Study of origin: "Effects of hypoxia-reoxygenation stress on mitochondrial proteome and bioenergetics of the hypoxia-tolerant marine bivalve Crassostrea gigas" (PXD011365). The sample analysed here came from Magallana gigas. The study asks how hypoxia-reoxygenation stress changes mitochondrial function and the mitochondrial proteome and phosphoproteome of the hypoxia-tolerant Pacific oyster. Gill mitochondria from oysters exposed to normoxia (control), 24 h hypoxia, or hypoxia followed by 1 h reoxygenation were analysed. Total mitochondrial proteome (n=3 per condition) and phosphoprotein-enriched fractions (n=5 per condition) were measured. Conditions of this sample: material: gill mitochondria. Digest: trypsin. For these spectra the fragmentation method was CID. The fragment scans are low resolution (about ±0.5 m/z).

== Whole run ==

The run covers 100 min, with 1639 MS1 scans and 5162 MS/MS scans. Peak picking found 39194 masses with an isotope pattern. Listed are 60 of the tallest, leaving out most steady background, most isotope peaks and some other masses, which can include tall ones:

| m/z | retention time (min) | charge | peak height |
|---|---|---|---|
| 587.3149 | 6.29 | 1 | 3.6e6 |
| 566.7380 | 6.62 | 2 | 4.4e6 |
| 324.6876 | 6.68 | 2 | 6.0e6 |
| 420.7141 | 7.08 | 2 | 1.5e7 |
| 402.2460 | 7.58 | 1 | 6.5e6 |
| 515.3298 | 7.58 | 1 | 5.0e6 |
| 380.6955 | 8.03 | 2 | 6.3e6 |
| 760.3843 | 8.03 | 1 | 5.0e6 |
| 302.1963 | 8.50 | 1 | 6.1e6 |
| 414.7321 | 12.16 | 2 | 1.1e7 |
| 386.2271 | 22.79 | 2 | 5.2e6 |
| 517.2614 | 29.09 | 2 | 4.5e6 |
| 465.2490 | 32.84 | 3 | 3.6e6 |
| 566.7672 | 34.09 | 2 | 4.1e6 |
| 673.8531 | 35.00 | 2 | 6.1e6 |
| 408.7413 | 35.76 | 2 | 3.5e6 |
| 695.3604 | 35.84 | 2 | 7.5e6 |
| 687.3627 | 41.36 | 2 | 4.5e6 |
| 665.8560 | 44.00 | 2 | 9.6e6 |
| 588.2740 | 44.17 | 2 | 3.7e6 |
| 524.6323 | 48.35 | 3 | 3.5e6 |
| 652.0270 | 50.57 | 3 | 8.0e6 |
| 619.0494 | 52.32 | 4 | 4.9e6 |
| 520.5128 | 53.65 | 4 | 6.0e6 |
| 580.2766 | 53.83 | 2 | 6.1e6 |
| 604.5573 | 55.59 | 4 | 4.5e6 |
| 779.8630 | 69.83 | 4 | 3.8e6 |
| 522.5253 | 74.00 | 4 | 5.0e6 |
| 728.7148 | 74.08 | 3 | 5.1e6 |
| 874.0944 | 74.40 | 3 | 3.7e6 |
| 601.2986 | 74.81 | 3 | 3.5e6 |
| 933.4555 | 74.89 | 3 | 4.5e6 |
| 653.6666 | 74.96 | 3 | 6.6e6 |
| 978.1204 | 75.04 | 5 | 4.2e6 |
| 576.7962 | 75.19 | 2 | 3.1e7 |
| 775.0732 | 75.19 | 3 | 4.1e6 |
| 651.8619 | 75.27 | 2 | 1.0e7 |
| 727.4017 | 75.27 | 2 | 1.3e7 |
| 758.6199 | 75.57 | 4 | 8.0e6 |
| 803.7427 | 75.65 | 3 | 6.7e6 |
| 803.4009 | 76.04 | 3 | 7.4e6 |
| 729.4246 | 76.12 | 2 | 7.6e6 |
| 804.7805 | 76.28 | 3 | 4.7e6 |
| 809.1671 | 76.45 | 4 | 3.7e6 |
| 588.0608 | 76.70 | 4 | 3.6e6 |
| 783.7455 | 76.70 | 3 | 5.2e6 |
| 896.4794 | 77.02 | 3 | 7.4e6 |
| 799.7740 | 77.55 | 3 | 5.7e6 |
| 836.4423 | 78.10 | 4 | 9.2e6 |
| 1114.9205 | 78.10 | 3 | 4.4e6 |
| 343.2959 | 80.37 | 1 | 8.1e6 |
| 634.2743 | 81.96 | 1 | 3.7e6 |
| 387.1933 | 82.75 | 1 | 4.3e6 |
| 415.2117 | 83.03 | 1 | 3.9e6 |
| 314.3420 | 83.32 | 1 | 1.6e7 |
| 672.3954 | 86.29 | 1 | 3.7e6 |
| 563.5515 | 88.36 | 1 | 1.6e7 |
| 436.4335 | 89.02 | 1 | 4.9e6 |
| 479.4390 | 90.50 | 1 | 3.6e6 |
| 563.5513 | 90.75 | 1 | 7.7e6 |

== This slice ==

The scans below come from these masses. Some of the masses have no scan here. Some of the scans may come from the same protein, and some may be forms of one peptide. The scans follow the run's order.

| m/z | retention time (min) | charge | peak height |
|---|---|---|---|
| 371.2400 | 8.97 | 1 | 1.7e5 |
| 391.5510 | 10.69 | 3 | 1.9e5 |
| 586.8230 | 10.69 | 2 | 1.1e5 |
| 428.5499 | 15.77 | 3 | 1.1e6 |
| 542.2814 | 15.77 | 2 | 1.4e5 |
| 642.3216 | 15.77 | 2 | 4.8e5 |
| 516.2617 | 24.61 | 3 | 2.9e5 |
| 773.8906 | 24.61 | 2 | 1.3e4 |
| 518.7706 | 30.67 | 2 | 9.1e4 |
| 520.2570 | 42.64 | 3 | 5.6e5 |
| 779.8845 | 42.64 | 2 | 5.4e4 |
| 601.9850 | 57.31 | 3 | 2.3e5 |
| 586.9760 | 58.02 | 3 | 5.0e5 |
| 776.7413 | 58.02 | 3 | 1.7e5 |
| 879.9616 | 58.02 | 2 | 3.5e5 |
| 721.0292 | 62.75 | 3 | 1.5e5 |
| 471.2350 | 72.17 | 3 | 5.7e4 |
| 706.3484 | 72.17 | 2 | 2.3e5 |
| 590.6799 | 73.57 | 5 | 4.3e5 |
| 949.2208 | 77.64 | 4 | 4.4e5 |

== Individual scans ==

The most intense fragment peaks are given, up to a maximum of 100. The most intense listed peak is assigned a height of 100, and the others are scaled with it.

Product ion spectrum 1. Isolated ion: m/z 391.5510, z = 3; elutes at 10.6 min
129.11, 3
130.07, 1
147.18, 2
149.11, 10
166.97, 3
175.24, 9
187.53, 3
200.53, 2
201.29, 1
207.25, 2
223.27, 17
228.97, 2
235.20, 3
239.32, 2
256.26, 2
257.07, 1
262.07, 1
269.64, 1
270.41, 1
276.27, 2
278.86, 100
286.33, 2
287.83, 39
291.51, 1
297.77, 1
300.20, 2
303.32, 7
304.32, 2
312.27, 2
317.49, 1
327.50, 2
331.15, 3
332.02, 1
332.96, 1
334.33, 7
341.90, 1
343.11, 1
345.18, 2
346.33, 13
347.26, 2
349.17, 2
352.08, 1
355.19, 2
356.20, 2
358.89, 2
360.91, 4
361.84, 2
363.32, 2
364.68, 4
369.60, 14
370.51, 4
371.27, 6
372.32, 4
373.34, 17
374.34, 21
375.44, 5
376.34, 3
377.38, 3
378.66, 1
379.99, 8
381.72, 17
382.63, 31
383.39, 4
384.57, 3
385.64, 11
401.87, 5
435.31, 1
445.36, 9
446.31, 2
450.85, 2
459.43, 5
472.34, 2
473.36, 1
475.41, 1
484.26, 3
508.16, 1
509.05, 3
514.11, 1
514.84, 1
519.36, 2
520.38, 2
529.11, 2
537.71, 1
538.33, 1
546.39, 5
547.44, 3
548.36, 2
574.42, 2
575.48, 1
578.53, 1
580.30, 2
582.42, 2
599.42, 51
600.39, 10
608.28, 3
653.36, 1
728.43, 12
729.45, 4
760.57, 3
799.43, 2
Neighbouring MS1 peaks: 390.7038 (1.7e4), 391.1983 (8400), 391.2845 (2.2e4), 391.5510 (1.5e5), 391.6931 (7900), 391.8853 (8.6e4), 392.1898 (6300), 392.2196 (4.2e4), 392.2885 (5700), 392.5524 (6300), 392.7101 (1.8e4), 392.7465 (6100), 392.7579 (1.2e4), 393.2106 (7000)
Matches:
#1 VRDLDEAAKR	99%
Fragment matches: y1 = 175.24 | y4++ = 223.27 | b2 = 256.26 | y5-H2O++ = 278.86 | y5++ = 287.83 | y2 = 303.32 | b3 = 371.27 | y3 = 374.34 | y3 isotope = 375.44 | parent-H2O+++ = 385.64 | y7++ = 401.87 | y4 = 445.36 | y4 isotope = 446.31 | y8++ = 459.43 | y5 = 574.42 | b5 = 599.42 | b5 isotope = 600.39 | b6 = 728.43 | b6 isotope = 729.45

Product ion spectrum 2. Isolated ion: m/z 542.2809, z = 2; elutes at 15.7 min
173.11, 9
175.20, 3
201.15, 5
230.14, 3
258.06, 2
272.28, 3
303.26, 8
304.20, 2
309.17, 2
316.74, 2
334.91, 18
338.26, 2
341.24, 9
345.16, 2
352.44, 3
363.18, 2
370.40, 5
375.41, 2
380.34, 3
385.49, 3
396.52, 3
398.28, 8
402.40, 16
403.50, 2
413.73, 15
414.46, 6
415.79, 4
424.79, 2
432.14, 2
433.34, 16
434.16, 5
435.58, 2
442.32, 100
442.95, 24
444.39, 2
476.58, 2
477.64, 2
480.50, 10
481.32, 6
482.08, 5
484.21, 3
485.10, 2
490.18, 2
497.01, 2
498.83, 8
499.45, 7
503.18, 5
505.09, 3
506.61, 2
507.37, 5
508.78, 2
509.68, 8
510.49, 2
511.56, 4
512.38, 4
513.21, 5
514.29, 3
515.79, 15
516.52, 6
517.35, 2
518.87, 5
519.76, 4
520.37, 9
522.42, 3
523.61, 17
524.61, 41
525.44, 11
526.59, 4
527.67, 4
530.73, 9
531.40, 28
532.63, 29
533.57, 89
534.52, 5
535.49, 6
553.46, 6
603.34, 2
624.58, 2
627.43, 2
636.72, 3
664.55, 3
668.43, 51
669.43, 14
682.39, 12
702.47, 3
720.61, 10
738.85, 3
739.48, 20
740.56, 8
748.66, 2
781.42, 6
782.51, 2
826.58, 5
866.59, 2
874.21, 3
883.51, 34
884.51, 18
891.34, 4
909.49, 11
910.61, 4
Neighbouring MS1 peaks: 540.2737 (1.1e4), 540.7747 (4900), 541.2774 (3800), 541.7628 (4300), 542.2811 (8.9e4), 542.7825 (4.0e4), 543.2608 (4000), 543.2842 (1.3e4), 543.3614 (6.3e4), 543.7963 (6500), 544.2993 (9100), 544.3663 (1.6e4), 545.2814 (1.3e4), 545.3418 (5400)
Matches:
#1 SLGSAHEVQR	99%
Fragment matches: a2 = 173.11 | y1 = 175.20 | b2 = 201.15 | y2 = 303.26 | y5++ = 334.91 | b4 = 345.16 | b5-H2O = 398.28 | y3 = 402.40 | y3 isotope = 403.50 | y7++ = 413.73 | y8-H2O++ = 433.34 | y8++ = 442.32 | y9++ = 498.83 | y4 = 531.40 | parent-H2O++ = 533.57 | y5 = 668.43 | y5 isotope = 669.43 | b7 = 682.39 | y6 = 739.48 | y6 isotope = 740.56 | b8 = 781.42 | b8 isotope = 782.51 | y7 = 826.58 | y8 = 883.51 | y8 isotope = 884.51 | b9 = 909.49 | b9 isotope = 910.61

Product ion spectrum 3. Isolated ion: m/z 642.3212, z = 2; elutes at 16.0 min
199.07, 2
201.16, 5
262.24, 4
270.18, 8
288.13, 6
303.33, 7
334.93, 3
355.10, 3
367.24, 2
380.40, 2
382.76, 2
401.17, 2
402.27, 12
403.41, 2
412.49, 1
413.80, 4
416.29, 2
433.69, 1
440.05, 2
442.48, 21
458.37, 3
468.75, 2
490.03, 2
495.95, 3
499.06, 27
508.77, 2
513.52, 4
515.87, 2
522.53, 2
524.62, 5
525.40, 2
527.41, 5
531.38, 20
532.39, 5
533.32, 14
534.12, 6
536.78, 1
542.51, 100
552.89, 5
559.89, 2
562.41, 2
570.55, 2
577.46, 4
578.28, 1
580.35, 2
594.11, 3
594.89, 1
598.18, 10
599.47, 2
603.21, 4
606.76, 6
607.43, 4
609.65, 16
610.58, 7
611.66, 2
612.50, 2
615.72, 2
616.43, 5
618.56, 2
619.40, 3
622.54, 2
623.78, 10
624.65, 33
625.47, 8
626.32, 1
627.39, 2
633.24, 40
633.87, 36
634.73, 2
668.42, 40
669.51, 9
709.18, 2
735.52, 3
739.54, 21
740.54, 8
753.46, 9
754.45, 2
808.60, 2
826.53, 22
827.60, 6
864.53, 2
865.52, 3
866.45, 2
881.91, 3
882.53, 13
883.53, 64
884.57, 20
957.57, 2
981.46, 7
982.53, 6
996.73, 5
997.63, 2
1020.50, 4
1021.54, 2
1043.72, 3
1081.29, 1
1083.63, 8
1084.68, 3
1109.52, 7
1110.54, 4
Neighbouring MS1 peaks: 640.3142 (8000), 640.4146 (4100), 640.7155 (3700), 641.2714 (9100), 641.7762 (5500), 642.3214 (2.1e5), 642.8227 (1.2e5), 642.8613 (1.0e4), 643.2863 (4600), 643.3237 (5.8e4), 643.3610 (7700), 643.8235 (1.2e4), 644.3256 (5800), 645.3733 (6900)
Against scan 2, this peptide measures about 200.08 Da heavier. The two peak together, so the shorter may have broken off the longer in the ion source. Shared peaks include scan 2's y4, y5, y6, y7, y7++, y8, y8++ and y9++. Shifted by that mass: scan 2's b7 to 882.53 (b9 here), b8 to 981.46 (b10 here), b9 to 1109.52 (b11 here).
Matches:
#1 AESLGSAHEVQR	99%
Fragment matches: b2 = 201.16 | b3-H2O = 270.18 | b3 = 288.13 | y2 = 303.33 | y3 = 402.27 | y3 isotope = 403.41 | y7++ = 413.80 | y8++ = 442.48 | b5 = 458.37 | y9++ = 499.06 | b6-H2O = 527.41 | y4 = 531.38 | y4 isotope = 532.39 | y10-H2O++ = 533.32 | y10++ = 542.51 | b7 = 616.43 | parent-H2O++ = 633.24 | y5 = 668.42 | y5 isotope = 669.51 | b8-H2O = 735.52 | y6 = 739.54 | y6 isotope = 740.54 | b8 = 753.46 | b8 isotope = 754.45 | y7 = 826.53 | y7 isotope = 827.60 | y8-H2O = 865.52 | b9 = 882.53 | y8 = 883.53 | y8 isotope = 884.57 | b10 = 981.46 | b10 isotope = 982.53 | y9 = 996.73 | y9 isotope = 997.63 | y10 = 1083.63 | y10 isotope = 1084.68 | b11 = 1109.52 | b11 isotope = 1110.54

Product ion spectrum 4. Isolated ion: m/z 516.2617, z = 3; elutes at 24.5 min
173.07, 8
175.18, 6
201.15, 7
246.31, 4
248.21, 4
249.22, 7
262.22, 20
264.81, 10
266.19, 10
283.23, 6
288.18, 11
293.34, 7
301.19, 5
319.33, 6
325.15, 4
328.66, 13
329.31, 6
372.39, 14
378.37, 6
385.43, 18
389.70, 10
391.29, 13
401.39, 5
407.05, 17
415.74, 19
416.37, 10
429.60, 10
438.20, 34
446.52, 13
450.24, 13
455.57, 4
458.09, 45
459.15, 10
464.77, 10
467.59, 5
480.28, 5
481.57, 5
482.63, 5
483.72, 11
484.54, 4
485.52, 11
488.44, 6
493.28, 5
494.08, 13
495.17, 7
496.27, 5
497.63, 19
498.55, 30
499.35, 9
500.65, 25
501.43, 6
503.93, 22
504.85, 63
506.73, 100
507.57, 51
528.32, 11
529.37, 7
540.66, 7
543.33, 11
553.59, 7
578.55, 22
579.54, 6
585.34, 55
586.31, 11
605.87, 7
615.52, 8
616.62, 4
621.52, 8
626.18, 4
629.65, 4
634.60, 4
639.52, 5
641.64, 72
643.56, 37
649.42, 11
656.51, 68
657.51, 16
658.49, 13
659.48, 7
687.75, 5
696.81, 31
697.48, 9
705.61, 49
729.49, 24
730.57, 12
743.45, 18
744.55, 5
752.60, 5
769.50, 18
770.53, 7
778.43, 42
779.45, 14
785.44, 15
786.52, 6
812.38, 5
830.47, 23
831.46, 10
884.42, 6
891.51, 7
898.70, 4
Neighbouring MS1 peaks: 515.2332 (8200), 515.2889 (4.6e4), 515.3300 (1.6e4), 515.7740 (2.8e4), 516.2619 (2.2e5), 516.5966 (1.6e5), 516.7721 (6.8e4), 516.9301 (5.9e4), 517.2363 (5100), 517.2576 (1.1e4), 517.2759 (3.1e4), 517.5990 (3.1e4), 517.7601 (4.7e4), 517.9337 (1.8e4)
Matches:
#1 HQALQAEIAGHESR	99%
Fragment matches: y1 = 175.18 | b2-H2O = 248.21 | b2-NH3 = 249.22 | y2 = 262.22 | y4++ = 264.81 | b2 = 266.19 | y7++ = 385.43 | b7++ = 389.70 | y3 = 391.29 | b8++ = 446.52 | y9++ = 485.52 | y4 = 528.32 | y5 = 585.34 | y5 isotope = 586.31 | y11++ = 605.87 | y12++ = 641.64 | b12++ = 643.56 | b6 = 649.42 | y6 = 656.51 | y6 isotope = 657.51 | y13++ = 705.61 | y7 = 769.50 | y7 isotope = 770.53 | b7 = 778.43 | b7 isotope = 779.45 | b8 = 891.51

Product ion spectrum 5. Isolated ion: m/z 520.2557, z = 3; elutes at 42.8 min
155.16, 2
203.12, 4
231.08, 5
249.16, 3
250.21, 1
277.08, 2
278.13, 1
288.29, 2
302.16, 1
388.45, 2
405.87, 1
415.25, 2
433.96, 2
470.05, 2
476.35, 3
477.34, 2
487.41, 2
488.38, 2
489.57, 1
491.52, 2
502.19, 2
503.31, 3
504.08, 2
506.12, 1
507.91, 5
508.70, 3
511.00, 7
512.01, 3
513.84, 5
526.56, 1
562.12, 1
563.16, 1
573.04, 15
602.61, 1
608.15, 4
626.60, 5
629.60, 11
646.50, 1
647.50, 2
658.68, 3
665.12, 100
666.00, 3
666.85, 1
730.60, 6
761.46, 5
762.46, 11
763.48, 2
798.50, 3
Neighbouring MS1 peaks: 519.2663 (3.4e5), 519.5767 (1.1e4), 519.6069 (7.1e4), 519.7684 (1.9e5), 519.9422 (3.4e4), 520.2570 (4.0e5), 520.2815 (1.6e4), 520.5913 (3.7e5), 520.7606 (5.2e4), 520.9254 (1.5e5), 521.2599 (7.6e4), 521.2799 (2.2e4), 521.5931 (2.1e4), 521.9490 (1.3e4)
Matches:
#1 VMALYDYSEKSPR	95%
Fragment matches: a2 = 203.12 | b2 = 231.08 | y8++ = 491.52 | y9++ = 573.04 | y10++ = 629.60 | y11++ = 665.12 | y12++ = 730.60

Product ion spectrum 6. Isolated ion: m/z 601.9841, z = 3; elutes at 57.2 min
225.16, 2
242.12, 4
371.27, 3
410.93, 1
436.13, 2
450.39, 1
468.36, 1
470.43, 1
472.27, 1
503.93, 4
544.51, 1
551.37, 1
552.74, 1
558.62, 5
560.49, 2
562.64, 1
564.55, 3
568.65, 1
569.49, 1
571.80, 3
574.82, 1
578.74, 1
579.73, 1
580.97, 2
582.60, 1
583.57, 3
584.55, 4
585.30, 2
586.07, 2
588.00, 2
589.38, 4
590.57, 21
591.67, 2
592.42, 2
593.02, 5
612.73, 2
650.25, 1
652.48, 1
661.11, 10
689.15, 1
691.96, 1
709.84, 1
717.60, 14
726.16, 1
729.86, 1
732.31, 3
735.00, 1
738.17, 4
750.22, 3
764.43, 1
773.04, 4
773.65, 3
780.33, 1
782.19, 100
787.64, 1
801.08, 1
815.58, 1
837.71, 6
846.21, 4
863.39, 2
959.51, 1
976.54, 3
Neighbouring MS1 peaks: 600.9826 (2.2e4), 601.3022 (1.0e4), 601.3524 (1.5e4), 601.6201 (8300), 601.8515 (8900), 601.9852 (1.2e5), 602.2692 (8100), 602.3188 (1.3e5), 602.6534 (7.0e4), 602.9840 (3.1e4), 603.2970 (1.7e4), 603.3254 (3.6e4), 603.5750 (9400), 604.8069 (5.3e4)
Matches:
#1 LQELNSIADRLTAM[Oxidation]GR	99%
Fragment matches: b2 = 242.12 | b3 = 371.27 | y9++ = 503.93 | y10++ = 560.49 | y12++ = 661.11 | y13++ = 717.60 | y14-H2O++ = 773.04 | y14++ = 782.19 | y15++ = 846.21

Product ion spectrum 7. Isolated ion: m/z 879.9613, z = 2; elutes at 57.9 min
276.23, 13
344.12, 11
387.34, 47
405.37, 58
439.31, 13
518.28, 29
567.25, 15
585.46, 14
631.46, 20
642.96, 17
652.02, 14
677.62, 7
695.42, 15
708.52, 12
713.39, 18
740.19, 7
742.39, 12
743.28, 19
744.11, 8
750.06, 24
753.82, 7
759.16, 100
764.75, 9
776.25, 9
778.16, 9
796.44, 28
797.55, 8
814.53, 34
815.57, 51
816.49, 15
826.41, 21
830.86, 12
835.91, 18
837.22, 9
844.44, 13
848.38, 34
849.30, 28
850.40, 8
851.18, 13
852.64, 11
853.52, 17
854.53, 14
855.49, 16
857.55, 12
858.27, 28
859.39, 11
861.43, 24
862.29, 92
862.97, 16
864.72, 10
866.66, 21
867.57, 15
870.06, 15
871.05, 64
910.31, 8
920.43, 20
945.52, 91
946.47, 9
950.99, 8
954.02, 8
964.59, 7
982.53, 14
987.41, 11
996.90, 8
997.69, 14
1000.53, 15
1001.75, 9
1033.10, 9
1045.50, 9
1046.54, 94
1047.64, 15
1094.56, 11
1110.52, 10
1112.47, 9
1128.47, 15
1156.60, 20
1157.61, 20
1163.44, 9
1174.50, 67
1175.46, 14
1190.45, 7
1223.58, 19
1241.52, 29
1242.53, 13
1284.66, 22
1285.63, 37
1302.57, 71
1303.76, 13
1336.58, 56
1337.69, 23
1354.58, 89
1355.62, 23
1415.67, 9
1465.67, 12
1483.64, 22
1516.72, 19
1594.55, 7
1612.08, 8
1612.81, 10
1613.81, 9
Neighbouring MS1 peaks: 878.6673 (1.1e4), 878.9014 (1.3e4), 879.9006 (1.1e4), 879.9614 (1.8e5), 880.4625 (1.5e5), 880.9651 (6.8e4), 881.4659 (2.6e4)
Matches:
#1 IETIQQTGEQLIEEK	99%
Fragment matches: y2 = 276.23 | b3 = 344.12 | y3 = 405.37 | b4-H2O = 439.31 | y4 = 518.28 | b5-H2O = 567.25 | y5 = 631.46 | y11++ = 652.02 | b6-H2O = 695.42 | y12++ = 708.52 | b6 = 713.39 | y6 or y13++ = 759.16 | b7-H2O = 796.44 | b7-H2O isotope = 797.55 | b7 or y14-H2O++ = 814.53 | parent-H2O++ = 871.05 | y8 = 945.52 | y8 isotope = 946.47 | b9-H2O = 982.53 | b9 = 1000.53 | y9 = 1046.54 | y9 isotope = 1047.64 | b10-H2O = 1110.52 | b10 = 1128.47 | y10 = 1174.50 | y10 isotope = 1175.46 | b11-H2O = 1223.58 | b11 = 1241.52 | b11 isotope = 1242.53 | y11 = 1302.57 | y11 isotope = 1303.76 | b12-H2O = 1336.58 | b12-H2O isotope = 1337.69 | b12 = 1354.58 | b12 isotope = 1355.62 | y12 = 1415.67 | b13-H2O = 1465.67 | b13 = 1483.64 | y13 = 1516.72 | b14-H2O = 1594.55 | b14 = 1612.81 | b14 isotope = 1613.81

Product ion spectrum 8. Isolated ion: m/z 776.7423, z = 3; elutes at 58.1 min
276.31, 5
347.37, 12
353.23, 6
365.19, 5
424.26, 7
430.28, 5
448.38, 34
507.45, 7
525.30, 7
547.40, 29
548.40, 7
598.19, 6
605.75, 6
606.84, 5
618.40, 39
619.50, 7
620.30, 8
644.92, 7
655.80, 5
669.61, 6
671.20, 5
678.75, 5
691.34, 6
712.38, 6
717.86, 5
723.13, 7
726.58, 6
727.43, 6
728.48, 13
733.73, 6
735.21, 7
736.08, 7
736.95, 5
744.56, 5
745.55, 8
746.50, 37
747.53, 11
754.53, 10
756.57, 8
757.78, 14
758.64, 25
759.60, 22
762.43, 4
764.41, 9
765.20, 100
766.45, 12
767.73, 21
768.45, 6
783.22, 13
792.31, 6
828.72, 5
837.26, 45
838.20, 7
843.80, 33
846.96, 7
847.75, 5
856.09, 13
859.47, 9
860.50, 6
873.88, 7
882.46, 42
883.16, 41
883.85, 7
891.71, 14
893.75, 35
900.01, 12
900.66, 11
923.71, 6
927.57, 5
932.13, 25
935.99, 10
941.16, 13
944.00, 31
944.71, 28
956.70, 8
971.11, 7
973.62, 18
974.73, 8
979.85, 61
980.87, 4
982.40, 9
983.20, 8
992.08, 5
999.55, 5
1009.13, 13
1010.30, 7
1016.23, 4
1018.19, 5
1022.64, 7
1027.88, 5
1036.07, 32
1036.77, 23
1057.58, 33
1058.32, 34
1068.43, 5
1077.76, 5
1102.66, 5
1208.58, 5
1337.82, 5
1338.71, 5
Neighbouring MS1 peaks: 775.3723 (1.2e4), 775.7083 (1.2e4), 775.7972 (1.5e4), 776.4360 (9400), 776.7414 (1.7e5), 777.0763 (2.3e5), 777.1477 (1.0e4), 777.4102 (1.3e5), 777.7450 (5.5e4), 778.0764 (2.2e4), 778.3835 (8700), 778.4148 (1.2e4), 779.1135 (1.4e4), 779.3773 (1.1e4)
Matches:
#1 EQIATLNNRWENLQAVTATR	99%
Fragment matches: y2 = 276.31 | y3 = 347.37 | b3-H2O = 353.23 | b4-H2O = 424.26 | y4 = 448.38 | b5-H2O = 525.30 | y5 = 547.40 | y5 isotope = 548.40 | y6 = 618.40 | y6 isotope = 619.50 | y11++ = 644.92 | y12++ = 723.13 | y7-H2O = 728.48 | y7 = 746.50 | y7 isotope = 747.53 | b13-H2O++ = 783.22 | y14++ = 837.26 | b14++ = 856.09 | y8 = 859.47 | y8 isotope = 860.50 | b15++ = 891.71 | y15++ = 893.75 | b16-H2O++ = 932.13 | b16++ = 941.16 | y16++ = 944.00 | y9 = 973.62 | y9 isotope = 974.73 | y17++ = 979.85 | b9-H2O = 1022.64 | y18++ = 1036.07 | b19++ = 1077.76 | y10 = 1102.66

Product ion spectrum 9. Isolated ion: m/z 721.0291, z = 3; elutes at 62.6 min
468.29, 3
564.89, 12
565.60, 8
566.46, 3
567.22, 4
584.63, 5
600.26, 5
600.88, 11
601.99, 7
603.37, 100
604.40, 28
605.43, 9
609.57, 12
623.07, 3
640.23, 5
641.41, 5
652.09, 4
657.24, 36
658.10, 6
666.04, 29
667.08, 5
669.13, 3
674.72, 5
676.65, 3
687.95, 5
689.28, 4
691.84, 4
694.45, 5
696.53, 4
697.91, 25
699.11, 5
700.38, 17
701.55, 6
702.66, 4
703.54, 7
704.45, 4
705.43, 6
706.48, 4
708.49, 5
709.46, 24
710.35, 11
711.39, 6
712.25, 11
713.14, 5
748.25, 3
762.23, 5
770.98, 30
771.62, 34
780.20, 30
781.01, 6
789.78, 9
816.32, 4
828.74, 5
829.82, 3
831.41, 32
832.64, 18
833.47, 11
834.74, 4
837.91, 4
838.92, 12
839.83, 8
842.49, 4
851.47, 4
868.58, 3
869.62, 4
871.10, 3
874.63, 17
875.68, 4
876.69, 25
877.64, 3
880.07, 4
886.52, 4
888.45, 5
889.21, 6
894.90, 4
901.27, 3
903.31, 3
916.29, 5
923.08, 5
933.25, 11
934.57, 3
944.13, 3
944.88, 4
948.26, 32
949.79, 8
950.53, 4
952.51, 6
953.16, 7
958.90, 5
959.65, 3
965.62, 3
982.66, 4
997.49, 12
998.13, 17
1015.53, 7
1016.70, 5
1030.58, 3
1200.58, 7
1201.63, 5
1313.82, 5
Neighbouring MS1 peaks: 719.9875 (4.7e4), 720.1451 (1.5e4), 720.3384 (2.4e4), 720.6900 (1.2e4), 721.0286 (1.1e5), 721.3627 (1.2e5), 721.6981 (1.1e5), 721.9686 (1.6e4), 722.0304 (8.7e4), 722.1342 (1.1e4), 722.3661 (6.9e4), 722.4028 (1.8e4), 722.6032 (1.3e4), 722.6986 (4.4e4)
Matches:
#1 QEQVVQRYDALLDPMEAR	99%
Fragment matches: b9-H2O++ = 564.89 | y5 = 603.37 | y5 isotope = 604.40 | b10++ = 609.57 | b11-H2O++ or b11-NH3++ = 657.24 | b11++ = 666.04 | y6-H2O = 700.38 | y6-H2O isotope = 701.55 | b6 = 712.25 | b6 isotope = 713.14 | b13-H2O++ = 770.98 | b13++ = 780.20 | y13++ = 789.78 | y7 = 831.41 | y14++ = 838.92 | b7 = 868.58 | y9-H2O = 997.49 | y9 = 1015.53 | y9 isotope = 1016.70

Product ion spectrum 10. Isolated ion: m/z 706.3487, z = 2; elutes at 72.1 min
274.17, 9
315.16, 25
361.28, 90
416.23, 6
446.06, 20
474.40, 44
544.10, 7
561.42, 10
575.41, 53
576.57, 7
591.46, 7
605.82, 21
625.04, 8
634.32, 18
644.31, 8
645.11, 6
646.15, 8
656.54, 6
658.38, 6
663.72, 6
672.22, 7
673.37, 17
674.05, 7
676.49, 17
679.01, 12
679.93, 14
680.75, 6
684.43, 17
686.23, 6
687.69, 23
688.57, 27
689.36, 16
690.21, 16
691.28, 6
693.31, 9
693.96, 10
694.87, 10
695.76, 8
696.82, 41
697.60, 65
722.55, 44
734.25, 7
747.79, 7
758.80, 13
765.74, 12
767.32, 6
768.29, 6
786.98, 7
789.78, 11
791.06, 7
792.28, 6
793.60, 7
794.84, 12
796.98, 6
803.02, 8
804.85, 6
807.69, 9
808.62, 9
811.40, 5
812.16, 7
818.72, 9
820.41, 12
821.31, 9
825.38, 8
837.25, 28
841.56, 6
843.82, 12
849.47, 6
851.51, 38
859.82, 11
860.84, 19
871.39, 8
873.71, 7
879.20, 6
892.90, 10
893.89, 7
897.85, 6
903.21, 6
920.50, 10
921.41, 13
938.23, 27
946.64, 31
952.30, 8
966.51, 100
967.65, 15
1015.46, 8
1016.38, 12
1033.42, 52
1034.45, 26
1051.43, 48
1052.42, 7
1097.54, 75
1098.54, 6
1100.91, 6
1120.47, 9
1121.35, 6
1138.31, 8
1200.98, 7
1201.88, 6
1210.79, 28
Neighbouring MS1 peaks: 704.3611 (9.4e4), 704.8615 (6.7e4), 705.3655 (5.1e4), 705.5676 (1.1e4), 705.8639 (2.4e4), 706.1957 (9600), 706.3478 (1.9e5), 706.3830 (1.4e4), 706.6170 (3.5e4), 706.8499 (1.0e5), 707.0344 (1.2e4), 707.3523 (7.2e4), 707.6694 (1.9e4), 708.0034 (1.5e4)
Matches:
#1 SNLMDEFTISVR	99%
Fragment matches: y2 = 274.17 | b3 = 315.16 | y3 = 361.28 | b4 = 446.06 | y4 = 474.40 | b5-NH3 = 544.10 | b5 = 561.42 | y5 = 575.41 | y5 isotope = 576.57 | y10++ = 605.82 | b6-H2O = 672.22 | b6 = 690.21 | b6 isotope = 691.28 | parent-H2O++ = 697.60 | y6 = 722.55 | b7-NH3 = 820.41 | b7 = 837.25 | y7 = 851.51 | b8-H2O = 920.50 | b8-NH3 = 921.41 | b8 = 938.23 | y8 = 966.51 | y8 isotope = 967.65 | b9-H2O = 1033.42 | b9 = 1051.43 | b9 isotope = 1052.42 | y9 = 1097.54 | y9 isotope = 1098.54 | b10-H2O = 1120.47 | y10 = 1210.79

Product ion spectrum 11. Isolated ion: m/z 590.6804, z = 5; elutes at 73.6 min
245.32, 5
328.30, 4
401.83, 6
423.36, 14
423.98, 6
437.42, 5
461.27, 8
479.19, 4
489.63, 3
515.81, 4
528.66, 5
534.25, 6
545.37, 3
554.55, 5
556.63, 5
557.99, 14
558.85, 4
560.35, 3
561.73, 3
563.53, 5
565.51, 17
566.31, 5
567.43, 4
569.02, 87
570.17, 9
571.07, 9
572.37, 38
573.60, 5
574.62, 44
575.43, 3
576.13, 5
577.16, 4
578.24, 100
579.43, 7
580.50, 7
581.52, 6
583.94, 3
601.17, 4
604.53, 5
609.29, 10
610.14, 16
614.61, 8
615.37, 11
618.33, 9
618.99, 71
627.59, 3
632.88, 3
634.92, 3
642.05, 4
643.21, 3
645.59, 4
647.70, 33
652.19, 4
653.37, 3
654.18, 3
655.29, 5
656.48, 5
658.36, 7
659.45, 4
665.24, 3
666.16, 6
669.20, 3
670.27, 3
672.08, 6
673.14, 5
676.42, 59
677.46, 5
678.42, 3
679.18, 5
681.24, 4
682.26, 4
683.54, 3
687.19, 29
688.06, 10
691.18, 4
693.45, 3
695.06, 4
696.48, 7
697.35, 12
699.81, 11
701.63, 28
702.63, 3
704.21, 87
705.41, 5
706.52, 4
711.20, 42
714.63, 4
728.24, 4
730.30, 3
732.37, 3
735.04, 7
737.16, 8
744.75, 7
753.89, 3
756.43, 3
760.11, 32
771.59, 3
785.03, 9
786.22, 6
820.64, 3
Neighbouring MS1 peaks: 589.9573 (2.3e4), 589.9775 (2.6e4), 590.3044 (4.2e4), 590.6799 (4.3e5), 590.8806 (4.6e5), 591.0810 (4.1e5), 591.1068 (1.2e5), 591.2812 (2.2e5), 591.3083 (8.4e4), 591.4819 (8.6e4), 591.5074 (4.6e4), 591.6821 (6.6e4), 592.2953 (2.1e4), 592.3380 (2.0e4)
Matches:
#1 M[Oxidation]TDDGHFASEEIQQKIEELQDRWK	98%
Fragment matches: y6++ = 423.36 | b4-H2O = 461.27 | b4 = 479.19 | y13+++ = 572.37 | y14+++ = 615.37 | b11++ = 618.99 | y16+++ = 687.19 | y5 = 732.37 | y18+++ = 760.11

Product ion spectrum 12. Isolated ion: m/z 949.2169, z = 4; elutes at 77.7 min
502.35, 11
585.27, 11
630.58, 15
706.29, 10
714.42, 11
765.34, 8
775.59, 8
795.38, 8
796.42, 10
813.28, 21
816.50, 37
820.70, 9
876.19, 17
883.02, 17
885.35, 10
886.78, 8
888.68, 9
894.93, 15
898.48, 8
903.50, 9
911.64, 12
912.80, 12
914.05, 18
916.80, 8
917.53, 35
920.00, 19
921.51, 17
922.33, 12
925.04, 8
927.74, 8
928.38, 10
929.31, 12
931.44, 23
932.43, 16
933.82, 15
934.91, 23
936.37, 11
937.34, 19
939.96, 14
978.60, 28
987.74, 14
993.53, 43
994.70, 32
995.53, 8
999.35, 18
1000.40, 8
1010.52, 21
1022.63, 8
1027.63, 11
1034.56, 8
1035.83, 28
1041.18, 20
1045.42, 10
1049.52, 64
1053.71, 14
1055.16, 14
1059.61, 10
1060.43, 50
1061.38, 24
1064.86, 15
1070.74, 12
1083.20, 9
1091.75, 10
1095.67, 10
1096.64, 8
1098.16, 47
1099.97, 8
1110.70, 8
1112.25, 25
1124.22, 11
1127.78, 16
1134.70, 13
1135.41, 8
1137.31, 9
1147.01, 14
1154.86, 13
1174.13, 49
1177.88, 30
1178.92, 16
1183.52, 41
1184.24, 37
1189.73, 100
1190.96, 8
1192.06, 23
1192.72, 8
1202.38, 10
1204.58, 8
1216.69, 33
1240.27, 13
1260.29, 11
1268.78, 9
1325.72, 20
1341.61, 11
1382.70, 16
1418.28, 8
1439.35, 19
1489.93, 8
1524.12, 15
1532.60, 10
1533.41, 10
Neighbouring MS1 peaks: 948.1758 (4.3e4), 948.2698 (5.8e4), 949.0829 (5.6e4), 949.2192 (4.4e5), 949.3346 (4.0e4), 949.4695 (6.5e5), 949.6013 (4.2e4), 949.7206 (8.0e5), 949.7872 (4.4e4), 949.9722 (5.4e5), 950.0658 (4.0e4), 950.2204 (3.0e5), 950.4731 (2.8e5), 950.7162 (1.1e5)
Matches:
#1 NIEDIEVWLGEIEGQLMSEDYGKDLTSVQNLQK	99%
Fragment matches: y4 = 502.35 | b5 = 585.27 | b6 = 714.42 | b7 = 813.28 | y7 = 816.50 | y8 = 917.53 | b16++ = 920.00 | y17++ = 978.60 | b8 = 999.35 | b8 isotope = 1000.40 | y20++ = 1127.78 | y31+++ = 1189.73 | y21++ = 1192.06 | y24++ = 1341.61 | b24++ = 1382.70 | b25++ = 1439.35 | b26++ = 1489.93

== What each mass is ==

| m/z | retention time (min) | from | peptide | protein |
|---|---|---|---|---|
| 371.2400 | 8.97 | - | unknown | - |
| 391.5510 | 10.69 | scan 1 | VRDLDEAAKR | Spectrin alpha chain (K1R401) |
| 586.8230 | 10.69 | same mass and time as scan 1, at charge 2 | VRDLDEAAKR | Spectrin alpha chain (K1R401) |
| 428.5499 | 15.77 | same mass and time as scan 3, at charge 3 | AESLGSAHEVQR | Spectrin alpha chain (K1R401) |
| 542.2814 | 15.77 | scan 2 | SLGSAHEVQR | Spectrin alpha chain (K1R401) |
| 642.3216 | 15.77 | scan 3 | AESLGSAHEVQR | Spectrin alpha chain (K1R401) |
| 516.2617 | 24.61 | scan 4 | HQALQAEIAGHESR | Spectrin alpha chain (K1R401) |
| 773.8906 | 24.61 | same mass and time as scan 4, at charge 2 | HQALQAEIAGHESR | Spectrin alpha chain (K1R401) |
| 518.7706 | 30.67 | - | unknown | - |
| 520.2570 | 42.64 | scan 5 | VMALYDYSEKSPR | Spectrin alpha chain (K1R401) |
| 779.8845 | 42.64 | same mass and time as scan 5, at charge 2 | VMALYDYSEKSPR | Spectrin alpha chain (K1R401) |
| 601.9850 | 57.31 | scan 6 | LQELNSIADRLTAM[Oxidation]GR | Spectrin alpha chain (K1R401) |
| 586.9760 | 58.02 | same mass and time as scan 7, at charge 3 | IETIQQTGEQLIEEK | Spectrin alpha chain (K1R401) |
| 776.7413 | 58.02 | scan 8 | EQIATLNNRWENLQAVTATR | Spectrin alpha chain (K1R401) |
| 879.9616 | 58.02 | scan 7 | IETIQQTGEQLIEEK | Spectrin alpha chain (K1R401) |
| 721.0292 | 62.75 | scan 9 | QEQVVQRYDALLDPMEAR | Spectrin alpha chain (K1R401) |
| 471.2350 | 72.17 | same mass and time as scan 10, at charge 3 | SNLMDEFTISVR | Spectrin alpha chain (K1R401) |
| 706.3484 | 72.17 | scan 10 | SNLMDEFTISVR | Spectrin alpha chain (K1R401) |
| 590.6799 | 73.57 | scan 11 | M[Oxidation]TDDGHFASEEIQQKIEELQDRWK | Spectrin alpha chain (K1R401) |
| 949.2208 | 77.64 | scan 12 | NIEDIEVWLGEIEGQLMSEDYGKDLTSVQNLQK | Spectrin alpha chain (K1R401) |

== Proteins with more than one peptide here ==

- Scans 1, 2, 3, 4, 5, 6, 7, 8, 9, 10, 11 and 12: 12 peptides of Spectrin alpha chain (CGI_10025721, K1R401, Magallana gigas). These scans cover residues 641-655, 699-731, 772-789, 839-852, 863-886, 985-997, 1046-1057, 1139-1154, 1163-1194 and 1246-1255 of its 2475 residues.